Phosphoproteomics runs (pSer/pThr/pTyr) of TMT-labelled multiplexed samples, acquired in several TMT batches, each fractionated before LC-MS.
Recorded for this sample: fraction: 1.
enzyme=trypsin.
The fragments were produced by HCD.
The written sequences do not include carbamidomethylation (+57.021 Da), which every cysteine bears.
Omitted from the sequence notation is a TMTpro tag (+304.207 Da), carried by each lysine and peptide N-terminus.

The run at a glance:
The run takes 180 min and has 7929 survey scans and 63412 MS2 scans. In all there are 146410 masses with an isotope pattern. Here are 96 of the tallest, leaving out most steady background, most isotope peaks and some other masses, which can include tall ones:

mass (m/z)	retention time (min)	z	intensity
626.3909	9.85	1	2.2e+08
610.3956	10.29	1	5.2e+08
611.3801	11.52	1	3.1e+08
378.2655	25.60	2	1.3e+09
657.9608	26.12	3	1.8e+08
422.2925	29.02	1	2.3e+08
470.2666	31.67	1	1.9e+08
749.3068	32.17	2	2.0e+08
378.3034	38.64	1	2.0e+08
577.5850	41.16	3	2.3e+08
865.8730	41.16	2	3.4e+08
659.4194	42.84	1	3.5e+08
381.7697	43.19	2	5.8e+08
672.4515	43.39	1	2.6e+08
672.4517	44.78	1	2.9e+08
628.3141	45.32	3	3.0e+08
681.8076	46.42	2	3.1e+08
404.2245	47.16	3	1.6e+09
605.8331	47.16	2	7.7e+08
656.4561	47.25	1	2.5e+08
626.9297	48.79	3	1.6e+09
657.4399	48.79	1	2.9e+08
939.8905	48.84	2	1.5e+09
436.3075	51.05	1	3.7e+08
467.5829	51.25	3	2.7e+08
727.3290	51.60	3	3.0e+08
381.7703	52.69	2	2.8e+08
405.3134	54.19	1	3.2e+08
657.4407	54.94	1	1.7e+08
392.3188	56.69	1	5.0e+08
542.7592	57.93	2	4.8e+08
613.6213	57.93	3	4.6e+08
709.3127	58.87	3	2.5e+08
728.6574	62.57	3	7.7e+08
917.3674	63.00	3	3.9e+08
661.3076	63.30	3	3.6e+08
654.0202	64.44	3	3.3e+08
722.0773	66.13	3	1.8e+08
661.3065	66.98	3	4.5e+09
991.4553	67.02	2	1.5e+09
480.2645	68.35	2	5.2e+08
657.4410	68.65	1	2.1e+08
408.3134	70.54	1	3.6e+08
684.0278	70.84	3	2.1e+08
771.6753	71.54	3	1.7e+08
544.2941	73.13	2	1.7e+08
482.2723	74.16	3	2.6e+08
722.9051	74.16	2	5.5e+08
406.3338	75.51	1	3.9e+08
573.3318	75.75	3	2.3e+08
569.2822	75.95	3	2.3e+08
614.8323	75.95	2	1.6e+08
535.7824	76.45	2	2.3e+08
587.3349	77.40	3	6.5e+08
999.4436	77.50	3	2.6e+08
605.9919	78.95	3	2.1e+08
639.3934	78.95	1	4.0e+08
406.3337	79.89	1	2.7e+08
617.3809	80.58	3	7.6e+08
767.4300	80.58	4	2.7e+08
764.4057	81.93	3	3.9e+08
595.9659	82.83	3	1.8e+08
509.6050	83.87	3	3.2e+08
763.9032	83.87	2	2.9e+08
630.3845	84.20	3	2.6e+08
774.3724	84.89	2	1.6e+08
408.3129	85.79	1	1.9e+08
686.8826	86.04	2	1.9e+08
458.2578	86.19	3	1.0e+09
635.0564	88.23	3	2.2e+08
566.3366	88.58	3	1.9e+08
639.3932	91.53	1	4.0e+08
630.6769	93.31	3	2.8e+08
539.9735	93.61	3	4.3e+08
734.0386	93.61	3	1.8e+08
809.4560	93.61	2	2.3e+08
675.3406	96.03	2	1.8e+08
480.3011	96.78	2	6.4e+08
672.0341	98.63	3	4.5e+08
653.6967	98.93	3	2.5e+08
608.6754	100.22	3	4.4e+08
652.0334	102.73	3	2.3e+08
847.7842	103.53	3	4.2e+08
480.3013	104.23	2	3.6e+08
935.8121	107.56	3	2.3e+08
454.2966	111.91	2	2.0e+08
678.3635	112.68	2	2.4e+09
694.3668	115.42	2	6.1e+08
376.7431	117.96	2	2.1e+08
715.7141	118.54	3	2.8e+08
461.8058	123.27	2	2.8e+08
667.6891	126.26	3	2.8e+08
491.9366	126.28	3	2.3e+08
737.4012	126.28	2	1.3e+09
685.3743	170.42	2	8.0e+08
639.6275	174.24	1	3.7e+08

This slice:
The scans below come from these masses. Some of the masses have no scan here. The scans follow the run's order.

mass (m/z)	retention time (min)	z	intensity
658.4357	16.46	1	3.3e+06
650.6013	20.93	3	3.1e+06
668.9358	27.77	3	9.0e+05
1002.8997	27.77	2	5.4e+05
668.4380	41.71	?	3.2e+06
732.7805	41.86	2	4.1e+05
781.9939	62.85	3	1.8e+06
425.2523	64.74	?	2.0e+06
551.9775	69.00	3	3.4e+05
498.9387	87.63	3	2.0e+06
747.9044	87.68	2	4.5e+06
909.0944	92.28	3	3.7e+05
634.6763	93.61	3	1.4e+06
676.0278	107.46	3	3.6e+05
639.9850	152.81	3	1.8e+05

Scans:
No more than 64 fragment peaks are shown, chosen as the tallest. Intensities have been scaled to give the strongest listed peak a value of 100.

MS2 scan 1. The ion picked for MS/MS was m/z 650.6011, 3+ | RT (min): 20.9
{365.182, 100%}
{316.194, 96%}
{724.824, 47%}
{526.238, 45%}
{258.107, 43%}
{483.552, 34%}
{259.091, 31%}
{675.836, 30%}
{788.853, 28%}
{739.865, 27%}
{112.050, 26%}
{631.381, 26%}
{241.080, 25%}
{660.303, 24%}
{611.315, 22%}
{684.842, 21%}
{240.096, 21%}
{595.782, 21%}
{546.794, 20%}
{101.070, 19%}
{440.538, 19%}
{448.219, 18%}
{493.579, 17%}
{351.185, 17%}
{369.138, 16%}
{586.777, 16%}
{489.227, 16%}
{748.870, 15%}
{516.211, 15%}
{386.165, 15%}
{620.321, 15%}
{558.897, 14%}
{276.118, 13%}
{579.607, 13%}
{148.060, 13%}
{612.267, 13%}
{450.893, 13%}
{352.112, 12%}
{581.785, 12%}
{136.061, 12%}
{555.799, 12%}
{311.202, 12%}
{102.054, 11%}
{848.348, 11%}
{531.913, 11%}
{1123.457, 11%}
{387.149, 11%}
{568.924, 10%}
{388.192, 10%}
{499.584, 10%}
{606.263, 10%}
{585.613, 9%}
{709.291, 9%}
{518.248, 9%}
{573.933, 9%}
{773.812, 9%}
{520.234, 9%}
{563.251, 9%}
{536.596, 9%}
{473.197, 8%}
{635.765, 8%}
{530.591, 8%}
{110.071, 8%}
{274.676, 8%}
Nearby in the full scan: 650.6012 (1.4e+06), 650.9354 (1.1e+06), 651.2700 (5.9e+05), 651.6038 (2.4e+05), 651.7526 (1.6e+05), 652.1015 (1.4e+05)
Annotation:
- 148.060: y1
- 276.118: y2
- 274.676: b2(2+)
- 365.182: b3(2+)
- 709.291: b9(2+)
- 773.812: b10(2+)
- 258.107: y2-H2O
- 259.091: y2-NH3
- 386.165: y3-H2O
- 387.149: y3-NH3
- 1123.457: y10-H3PO4
- 631.381: b3-H3PO4
- 316.194: b3-H3PO4(2+)
- 448.219: b5-H3PO4(2+)
- 595.782: b8-H3PO4(2+)
- 635.765: b8-H2O(2+)
- 660.303: b9-H3PO4(2+)
- 724.824: b10-H3PO4(2+)
- 788.853: b11-H3PO4(2+)
- 101.070: immonium Q
- 102.054: immonium E
- 110.071: immonium H
Peptide: SRT[Phospho]PS[Phospho]ASHEEQQE - more likely than not, 80% / SRT[Phospho]PSAS[Phospho]HEEQQE - less likely, 15%
Same sequence; the site is what is uncertain.

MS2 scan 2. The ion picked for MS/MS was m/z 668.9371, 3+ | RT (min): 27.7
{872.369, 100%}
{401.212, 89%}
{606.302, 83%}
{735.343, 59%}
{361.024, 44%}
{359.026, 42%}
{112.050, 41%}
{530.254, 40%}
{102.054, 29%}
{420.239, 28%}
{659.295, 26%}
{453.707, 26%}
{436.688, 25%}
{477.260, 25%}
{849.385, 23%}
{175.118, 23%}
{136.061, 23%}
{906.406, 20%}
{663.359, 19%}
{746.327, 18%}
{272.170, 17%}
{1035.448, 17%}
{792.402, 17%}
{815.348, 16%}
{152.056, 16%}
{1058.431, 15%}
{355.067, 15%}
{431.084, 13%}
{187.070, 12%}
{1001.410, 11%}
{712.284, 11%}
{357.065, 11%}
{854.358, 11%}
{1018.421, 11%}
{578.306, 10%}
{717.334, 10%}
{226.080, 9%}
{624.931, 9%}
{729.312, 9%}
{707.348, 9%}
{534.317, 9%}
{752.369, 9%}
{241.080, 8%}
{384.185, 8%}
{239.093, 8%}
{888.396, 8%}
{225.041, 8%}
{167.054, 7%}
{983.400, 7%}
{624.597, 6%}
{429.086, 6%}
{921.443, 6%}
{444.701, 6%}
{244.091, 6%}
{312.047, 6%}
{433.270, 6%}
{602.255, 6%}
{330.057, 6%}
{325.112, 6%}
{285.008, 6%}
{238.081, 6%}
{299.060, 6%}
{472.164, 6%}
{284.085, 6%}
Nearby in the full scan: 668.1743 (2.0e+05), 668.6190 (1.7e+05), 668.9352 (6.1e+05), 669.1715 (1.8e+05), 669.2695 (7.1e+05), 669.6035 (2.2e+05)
Annotation:
- 175.118: y1
- 401.212: y3
- 530.254: y4
- 659.295: y5
- 746.327: y6
- 420.239: b1
- 477.260: b2
- 606.302: b3
- 735.343: b4
- 849.385: b5
- 906.406: b6
- 1035.448: b7
- 384.185: y3-NH3
- 815.348: y7-H3PO4
- 872.369: y8-H3PO4
- 436.688: y8-H3PO4(2+)
- 1001.410: y9-H3PO4
- 1058.431: y10-H3PO4
- 717.334: b4-H2O
- 888.396: b6-H2O
- 1018.421: b7-NH3
- 578.306: a3
- 707.348: a4
- 187.070: GE internal
- 226.080: EN-H2O internal
- 244.091: EN internal
- 102.054: immonium E
Peptide: DGEENGEGS[Phospho]SEEPER - almost certain, 98%

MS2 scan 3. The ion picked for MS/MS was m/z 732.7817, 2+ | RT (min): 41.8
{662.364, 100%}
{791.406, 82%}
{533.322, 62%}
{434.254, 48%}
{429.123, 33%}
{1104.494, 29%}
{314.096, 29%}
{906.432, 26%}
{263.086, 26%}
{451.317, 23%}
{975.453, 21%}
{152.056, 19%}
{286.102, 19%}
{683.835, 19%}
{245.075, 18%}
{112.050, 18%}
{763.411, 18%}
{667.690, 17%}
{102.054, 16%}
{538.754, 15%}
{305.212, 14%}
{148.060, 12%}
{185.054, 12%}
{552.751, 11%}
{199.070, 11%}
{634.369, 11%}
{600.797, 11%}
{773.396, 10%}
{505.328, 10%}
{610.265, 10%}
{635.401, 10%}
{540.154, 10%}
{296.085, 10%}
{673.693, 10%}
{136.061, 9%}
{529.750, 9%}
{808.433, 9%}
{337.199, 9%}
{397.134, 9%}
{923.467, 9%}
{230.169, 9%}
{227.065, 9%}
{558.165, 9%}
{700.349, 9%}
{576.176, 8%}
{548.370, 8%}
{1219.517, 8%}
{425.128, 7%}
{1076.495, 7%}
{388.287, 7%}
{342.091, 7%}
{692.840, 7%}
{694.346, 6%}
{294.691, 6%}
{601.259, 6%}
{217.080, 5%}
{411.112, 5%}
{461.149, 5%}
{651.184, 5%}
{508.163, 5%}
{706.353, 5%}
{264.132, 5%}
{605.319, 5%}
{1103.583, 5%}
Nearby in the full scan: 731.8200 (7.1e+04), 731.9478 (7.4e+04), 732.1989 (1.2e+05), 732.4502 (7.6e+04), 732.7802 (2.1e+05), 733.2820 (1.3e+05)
Annotation:
- 148.060: y1
- 263.086: y2
- 434.254: b1
- 533.322: b2
- 662.364: b3
- 791.406: b4
- 906.432: b5
- 245.075: y2-H2O
- 461.149: y4-H3PO4
- 576.176: y5-H3PO4
- 773.396: b4-H2O
- 975.453: b6-H3PO4
- 1104.494: b7-H3PO4
- 1219.517: b8-H3PO4
- 505.328: a2
- 634.369: a3
- 763.411: a4
- 102.054: immonium E
- 305.212: whole tag
Peptide: EVEEDS[Phospho]EDE - almost certain, 99%

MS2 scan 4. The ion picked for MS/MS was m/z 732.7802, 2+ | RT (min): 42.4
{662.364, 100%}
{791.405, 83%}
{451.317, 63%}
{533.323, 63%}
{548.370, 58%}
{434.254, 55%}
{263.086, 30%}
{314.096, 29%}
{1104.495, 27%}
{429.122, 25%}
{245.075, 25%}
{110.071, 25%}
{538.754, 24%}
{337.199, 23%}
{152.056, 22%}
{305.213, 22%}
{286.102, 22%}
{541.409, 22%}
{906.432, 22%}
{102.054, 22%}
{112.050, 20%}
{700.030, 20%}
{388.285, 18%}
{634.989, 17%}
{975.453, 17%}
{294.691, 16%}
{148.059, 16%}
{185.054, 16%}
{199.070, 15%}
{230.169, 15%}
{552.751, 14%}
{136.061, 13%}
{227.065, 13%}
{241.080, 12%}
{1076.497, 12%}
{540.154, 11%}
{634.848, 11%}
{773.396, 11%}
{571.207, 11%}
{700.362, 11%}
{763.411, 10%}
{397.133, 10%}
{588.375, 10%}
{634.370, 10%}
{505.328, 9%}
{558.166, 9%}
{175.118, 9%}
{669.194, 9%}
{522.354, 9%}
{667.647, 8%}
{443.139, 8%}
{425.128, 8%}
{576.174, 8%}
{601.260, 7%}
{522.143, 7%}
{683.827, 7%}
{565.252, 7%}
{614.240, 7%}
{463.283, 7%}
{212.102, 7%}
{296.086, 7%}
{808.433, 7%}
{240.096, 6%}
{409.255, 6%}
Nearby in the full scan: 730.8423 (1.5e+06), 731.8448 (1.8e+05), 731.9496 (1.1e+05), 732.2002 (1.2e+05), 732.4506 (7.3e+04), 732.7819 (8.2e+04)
The same precursor as scan 3. The peaks in common include scan 3's b1, b2, b3, b4, b5, y1 and y2.
Annotation:
- 148.059: y1
- 263.086: y2
- 434.254: b1
- 533.323: b2
- 662.364: b3
- 791.405: b4
- 906.432: b5
- 245.075: y2-H2O
- 576.174: y5-H3PO4
- 773.396: b4-H2O
- 975.453: b6-H3PO4
- 1104.495: b7-H3PO4
- 505.328: a2
- 634.370: a3
- 763.411: a4
- 102.054: immonium E
- 305.213: whole tag
Peptide: EVEEDS[Phospho]EDE - almost certain, 99%

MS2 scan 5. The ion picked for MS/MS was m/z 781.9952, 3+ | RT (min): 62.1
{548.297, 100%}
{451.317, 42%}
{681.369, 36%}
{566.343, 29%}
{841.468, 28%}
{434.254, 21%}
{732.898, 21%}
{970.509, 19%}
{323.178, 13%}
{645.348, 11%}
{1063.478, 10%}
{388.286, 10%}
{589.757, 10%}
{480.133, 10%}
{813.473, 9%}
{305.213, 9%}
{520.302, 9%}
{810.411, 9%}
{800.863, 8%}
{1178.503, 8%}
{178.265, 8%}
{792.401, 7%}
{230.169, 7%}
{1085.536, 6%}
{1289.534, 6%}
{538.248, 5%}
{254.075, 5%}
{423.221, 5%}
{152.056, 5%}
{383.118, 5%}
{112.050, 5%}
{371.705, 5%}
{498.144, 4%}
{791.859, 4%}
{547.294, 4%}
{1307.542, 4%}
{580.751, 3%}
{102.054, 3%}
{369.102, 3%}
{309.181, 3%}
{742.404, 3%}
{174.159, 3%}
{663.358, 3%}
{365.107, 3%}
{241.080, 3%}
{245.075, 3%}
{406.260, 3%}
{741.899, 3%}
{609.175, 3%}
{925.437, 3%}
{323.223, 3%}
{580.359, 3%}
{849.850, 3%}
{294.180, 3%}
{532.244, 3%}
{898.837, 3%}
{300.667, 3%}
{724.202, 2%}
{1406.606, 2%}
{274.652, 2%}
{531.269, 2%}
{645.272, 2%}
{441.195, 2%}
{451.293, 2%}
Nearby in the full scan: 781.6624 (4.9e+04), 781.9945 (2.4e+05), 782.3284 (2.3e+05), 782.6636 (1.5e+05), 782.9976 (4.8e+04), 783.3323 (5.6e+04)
Annotation:
- 451.317: y1
- 566.343: y2
- 681.369: y3
- 810.411: y4
- 925.437: y5
- 898.837: y12(2+)
- 434.254: b1
- 548.297: b2
- 645.348: b3
- 742.404: b4
- 841.468: b5
- 970.509: b6
- 1085.536: b7
- 663.358: y3-H2O
- 792.401: y4-H2O
- 849.850: y12-H3PO4(2+)
- 531.269: b2-NH3
- 406.260: a1
- 520.302: a2
- 813.473: a5
- 245.075: ED internal
- 294.180: PPV internal
- 423.221: PPVE internal
- 441.195: PVED internal
- 538.248: PPVED internal
- 102.054: immonium E
- 305.213: whole tag
Peptide: ENPPVEDS[Phospho]S[Phospho]DEDDK - almost certain, 99%

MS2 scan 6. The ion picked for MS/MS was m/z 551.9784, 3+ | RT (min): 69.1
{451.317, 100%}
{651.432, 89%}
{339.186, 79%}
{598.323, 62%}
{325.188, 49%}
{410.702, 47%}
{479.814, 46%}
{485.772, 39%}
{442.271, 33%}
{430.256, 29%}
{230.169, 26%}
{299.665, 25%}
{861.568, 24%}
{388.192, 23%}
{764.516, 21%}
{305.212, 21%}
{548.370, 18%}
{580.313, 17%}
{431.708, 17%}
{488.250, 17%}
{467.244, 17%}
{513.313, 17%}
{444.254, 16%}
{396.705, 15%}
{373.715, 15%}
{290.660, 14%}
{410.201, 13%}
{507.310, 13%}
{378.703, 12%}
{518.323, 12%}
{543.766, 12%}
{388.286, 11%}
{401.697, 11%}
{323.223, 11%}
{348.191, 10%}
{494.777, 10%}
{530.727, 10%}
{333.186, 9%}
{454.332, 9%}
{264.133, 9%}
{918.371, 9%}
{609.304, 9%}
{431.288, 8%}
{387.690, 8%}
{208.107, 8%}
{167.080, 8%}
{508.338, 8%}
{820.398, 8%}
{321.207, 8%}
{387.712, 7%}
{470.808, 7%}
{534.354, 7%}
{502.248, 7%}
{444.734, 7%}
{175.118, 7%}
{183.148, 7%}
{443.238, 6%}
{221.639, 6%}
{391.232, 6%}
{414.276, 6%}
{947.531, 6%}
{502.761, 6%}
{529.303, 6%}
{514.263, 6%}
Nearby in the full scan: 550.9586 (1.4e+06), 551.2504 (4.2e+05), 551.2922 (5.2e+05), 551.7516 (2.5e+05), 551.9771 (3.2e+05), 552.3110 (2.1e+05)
Annotation:
- 451.317: y1
- 651.432: y3
- 764.516: y4
- 861.568: y5
- 431.288: y5(2+)
- 479.814: y6(2+)
- 442.271: b1
- 221.639: b1(2+)
- 529.303: b2
- 502.248: b6(2+)
- 470.808: y6-H2O(2+)
- 598.323: b3-H3PO4
- 299.665: b3-H3PO4(2+)
- 348.191: b4-H3PO4(2+)
- 543.766: b7-H2O(2+)
- 414.276: a1
- 305.212: whole tag
Peptide: HSS[Phospho]PPLTVK - almost certain, 98%

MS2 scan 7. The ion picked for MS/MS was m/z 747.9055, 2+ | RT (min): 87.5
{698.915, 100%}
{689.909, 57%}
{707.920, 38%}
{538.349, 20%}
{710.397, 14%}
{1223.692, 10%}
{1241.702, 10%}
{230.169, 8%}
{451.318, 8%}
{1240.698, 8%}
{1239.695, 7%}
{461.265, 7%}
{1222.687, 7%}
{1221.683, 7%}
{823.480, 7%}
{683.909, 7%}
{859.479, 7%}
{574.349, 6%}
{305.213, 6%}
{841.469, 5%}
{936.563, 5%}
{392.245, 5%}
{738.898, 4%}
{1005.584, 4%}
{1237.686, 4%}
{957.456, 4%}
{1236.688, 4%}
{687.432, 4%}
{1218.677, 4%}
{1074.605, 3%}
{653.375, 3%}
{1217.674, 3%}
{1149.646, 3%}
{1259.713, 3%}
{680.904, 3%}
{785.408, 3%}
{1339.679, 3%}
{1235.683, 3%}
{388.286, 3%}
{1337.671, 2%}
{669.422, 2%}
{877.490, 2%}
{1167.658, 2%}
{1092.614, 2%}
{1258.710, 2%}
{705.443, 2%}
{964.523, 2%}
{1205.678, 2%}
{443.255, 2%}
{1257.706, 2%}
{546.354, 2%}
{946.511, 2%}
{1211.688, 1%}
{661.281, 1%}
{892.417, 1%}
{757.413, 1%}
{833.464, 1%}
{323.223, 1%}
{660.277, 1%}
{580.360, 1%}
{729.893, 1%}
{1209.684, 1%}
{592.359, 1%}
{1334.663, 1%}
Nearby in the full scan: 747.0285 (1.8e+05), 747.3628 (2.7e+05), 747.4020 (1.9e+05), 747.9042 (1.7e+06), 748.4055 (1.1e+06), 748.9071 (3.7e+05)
Annotation:
- 451.318: y1
- 538.349: y2
- 653.375: y3
- 710.397: y4
- 823.480: y5
- 936.563: y6
- 392.245: b1
- 785.408: b4
- 957.456: b6
- 1005.584: y7-H3PO4
- 461.265: b2-H3PO4
- 574.349: b3-H3PO4
- 687.432: b4-H3PO4
- 859.479: b6-H3PO4
- 946.511: b7-H3PO4
- 757.413: a4
- 698.915: prec-H3PO4(2+)
- 738.898: prec-H2O(2+)
- 305.213: whole tag
Peptide: SS[Phospho]LLGDSK - almost certain, 98%

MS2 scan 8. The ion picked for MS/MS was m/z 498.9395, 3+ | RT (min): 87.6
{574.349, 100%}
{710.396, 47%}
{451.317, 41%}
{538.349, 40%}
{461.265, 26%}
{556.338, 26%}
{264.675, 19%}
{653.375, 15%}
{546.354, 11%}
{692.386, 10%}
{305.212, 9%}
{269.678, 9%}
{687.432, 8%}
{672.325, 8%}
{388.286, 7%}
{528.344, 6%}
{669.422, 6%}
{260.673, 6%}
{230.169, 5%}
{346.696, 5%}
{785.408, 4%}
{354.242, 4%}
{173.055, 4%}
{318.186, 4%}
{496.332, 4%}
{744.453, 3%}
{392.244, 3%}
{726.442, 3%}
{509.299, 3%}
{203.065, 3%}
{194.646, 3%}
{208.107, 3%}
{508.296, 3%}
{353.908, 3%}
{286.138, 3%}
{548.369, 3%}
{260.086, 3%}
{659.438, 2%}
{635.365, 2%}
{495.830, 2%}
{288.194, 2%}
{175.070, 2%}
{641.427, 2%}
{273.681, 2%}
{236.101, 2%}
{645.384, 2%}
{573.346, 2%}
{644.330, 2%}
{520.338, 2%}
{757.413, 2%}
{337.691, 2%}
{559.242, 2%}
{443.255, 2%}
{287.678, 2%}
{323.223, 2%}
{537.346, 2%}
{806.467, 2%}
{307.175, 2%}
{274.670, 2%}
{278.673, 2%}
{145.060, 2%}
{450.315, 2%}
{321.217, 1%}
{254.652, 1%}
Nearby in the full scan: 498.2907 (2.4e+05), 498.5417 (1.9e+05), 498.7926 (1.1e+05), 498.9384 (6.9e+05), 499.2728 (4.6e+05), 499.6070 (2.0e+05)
The same neutral mass as scan 7, at another charge and at about the same time. The peaks in common include that scan's b1, b4, y1, y2, y3 and y4.
Annotation:
- 451.317: y1
- 538.349: y2
- 269.678: y2(2+)
- 653.375: y3
- 710.396: y4
- 392.244: b1
- 559.242: b2
- 672.325: b3
- 785.408: b4
- 520.338: y2-H2O
- 260.673: y2-H2O(2+)
- 635.365: y3-H2O
- 318.186: y3-H2O(2+)
- 692.386: y4-H2O
- 346.696: y4-H2O(2+)
- 461.265: b2-H3PO4
- 574.349: b3-H3PO4
- 687.432: b4-H3PO4
- 744.453: b5-H3PO4
- 644.330: a3
- 757.413: a4
- 145.060: GD-CO internal
- 173.055: GD internal
- 175.070: DS-CO internal
- 203.065: DS internal
- 260.086: GDS internal
- 286.138: LGD internal
- 305.212: whole tag
Peptide: SS[Phospho]LLGDSK - highly likely, 95%

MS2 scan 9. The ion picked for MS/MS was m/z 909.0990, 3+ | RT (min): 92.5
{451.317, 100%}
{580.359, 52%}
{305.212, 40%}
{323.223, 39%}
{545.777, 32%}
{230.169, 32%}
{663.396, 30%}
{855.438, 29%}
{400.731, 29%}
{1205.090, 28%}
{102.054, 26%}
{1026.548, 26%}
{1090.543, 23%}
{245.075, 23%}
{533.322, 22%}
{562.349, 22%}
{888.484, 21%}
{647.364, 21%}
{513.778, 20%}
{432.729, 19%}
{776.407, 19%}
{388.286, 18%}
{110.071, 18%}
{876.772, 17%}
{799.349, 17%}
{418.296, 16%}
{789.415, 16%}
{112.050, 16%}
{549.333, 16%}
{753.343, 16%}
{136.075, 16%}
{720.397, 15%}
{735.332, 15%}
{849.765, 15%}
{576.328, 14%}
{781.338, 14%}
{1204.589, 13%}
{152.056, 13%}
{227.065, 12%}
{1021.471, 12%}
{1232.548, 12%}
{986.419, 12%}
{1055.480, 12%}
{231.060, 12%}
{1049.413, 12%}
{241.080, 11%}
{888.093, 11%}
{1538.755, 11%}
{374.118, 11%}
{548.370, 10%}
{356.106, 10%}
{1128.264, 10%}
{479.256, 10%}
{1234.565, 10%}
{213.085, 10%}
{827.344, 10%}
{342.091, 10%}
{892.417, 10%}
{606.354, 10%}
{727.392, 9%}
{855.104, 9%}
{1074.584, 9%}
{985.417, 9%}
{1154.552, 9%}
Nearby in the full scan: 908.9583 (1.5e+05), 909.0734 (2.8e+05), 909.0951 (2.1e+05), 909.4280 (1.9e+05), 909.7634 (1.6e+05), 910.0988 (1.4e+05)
Annotation:
- 451.317: y1
- 580.359: y2
- 727.392: y3
- 432.729: y4(2+)
- 1090.543: y6
- 545.777: y6(2+)
- 549.333: b2
- 606.354: b3
- 720.397: b4
- 562.349: y2-H2O
- 663.396: y3-CH4SO
- 400.731: y4-CH4SO(2+)
- 1026.548: y6-CH4SO
- 513.778: y6-CH4SO(2+)
- 789.415: b5-H3PO4
- 888.484: b6-H3PO4
- 1055.480: b7-H2O
- 1074.584: b8-H3PO4
- 1154.552: b8-H2O
- 102.054: immonium E
- 110.071: immonium H
- 136.075: immonium Y
- 305.212: whole tag
Peptide: PFGNS[Phospho]VSVYNGEPEHM[Oxidation]EK - almost certain, 98%

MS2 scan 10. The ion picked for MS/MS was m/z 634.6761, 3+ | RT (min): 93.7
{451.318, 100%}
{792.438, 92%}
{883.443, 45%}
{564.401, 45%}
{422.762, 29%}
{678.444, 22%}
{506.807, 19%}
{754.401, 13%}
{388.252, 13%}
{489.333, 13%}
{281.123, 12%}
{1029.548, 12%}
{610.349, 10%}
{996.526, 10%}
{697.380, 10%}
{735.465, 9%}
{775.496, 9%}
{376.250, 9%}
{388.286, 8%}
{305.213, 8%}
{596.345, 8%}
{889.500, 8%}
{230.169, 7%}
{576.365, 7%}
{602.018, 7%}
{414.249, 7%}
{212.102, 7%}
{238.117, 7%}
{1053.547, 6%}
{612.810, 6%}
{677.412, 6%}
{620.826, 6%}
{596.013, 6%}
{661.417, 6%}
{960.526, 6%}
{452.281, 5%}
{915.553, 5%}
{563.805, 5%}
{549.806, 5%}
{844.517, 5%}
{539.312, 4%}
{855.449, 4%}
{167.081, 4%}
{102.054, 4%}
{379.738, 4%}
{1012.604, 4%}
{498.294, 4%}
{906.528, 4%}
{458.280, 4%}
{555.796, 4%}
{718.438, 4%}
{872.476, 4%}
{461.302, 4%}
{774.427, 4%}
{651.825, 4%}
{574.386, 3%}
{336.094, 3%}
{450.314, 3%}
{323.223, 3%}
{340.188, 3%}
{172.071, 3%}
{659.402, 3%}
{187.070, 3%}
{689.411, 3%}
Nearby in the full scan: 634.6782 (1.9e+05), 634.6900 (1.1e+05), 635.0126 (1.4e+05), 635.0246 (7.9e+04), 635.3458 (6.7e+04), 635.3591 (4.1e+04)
Annotation:
- 451.318: y1
- 564.401: y2
- 678.444: y3
- 775.496: y4
- 388.252: y4(2+)
- 555.796: y7(2+)
- 376.250: b1
- 489.333: b2
- 576.365: b3
- 677.412: b4
- 792.438: b5
- 960.526: b7
- 661.417: y3-NH3
- 379.738: y4-NH3(2+)
- 844.517: y5-H3PO4
- 422.762: y5-H3PO4(2+)
- 915.553: y6-H3PO4
- 458.280: y6-H3PO4(2+)
- 1012.604: y7-H3PO4
- 506.807: y7-H3PO4(2+)
- 659.402: b4-H2O
- 774.427: b5-H2O
- 1029.548: b8-H3PO4
- 602.018: prec-H3PO4(3+)
- 212.102: PN internal
- 336.094: PAS[Phospho] internal
- 305.213: whole tag
Peptide: ALSTDPAS[Phospho]PNLK - almost certain, 99%

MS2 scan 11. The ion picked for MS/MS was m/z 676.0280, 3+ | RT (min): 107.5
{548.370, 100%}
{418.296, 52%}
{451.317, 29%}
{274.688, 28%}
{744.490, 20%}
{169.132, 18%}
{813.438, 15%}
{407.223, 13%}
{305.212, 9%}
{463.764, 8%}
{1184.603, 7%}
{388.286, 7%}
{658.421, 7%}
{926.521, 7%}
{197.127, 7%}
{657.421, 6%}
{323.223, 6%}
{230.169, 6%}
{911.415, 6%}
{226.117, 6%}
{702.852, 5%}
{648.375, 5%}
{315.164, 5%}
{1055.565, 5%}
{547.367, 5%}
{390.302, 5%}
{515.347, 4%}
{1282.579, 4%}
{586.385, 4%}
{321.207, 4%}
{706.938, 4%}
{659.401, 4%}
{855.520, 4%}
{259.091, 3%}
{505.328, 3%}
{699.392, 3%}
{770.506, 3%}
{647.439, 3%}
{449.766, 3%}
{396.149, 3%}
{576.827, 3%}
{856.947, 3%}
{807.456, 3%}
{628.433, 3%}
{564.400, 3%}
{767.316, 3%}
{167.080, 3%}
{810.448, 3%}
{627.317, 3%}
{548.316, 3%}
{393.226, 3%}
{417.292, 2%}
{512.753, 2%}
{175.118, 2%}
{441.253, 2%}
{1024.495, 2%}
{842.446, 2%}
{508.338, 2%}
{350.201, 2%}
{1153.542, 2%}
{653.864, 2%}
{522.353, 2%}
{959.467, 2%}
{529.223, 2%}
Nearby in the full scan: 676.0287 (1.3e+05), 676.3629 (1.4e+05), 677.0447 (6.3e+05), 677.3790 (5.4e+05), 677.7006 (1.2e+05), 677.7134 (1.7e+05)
Annotation:
- 451.317: y1
- 548.370: y2
- 274.688: y2(2+)
- 647.439: y3
- 744.490: y4
- 418.296: b1
- 515.347: b2
- 911.415: b5
- 1024.495: b6
- 1153.542: b7
- 1282.579: b8
- 855.520: y5-H2O
- 699.392: b4-H3PO4
- 813.438: b5-H3PO4
- 926.521: b6-H3PO4
- 1055.565: b7-H3PO4
- 1184.603: b8-H3PO4
- 390.302: a1
- 169.132: PV-CO internal
- 197.127: PV internal
- 259.091: EE internal
- 305.212: whole tag
Peptide: IPS[Phospho]DNLEEPVPK - highly likely, 95%

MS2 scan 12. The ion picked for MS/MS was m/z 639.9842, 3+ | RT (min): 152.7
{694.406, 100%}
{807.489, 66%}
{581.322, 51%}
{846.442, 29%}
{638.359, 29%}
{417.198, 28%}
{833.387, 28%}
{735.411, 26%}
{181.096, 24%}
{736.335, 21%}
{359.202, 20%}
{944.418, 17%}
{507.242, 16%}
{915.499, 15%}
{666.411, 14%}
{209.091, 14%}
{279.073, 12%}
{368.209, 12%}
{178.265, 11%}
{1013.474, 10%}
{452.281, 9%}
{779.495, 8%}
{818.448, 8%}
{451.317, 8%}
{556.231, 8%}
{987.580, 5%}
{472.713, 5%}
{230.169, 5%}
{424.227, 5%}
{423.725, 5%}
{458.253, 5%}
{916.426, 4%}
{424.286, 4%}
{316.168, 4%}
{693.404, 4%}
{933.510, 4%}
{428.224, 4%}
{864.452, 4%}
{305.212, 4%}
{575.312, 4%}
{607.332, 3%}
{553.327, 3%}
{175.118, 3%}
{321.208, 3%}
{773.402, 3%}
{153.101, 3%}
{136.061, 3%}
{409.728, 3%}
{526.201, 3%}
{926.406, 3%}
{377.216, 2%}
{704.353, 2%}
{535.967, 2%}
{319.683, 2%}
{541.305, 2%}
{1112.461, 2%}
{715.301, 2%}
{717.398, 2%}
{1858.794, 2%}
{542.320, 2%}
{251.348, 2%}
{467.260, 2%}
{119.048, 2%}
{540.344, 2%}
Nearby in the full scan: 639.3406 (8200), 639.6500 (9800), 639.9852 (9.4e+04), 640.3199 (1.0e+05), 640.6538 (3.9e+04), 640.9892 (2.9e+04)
Annotation:
- 175.118: y1
- 359.202: y3
- 526.201: y4
- 736.335: y6
- 833.387: y7
- 417.198: y7(2+)
- 556.231: y9(2+)
- 452.281: b1
- 581.322: b2
- 694.406: b3
- 807.489: b4
- 428.224: y4-H3PO4
- 541.305: y5-H3PO4
- 638.359: y6-H3PO4
- 319.683: y6-H3PO4(2+)
- 735.411: y7-H3PO4
- 368.209: y7-H3PO4(2+)
- 916.426: y8-H3PO4
- 1013.474: y9-H3PO4
- 507.242: y9-H3PO4(2+)
- 987.580: b6-H3PO4
- 424.286: a1
- 553.327: a2
- 666.411: a3
- 779.495: a4
- 279.073: PT[Phospho] internal
- 305.212: whole tag
Peptide: FELLPT[Phospho]PPLS[Phospho]PSR - almost certain, 99%

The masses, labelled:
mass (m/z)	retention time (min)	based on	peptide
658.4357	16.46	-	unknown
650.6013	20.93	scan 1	SRT[Phospho]PS[Phospho]ASHEEQQE (site uncertain)
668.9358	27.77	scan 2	DGEENGEGS[Phospho]SEEPER
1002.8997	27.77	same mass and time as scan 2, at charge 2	DGEENGEGS[Phospho]SEEPER
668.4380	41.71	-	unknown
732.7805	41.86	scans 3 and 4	EVEEDS[Phospho]EDE
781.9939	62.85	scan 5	ENPPVEDS[Phospho]S[Phospho]DEDDK
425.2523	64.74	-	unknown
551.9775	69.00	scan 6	HSS[Phospho]PPLTVK
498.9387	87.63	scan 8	SS[Phospho]LLGDSK
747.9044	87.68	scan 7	SS[Phospho]LLGDSK
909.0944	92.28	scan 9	PFGNS[Phospho]VSVYNGEPEHM[Oxidation]EK
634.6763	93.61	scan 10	ALSTDPAS[Phospho]PNLK
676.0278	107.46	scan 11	IPS[Phospho]DNLEEPVPK
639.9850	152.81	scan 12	FELLPT[Phospho]PPLS[Phospho]PSR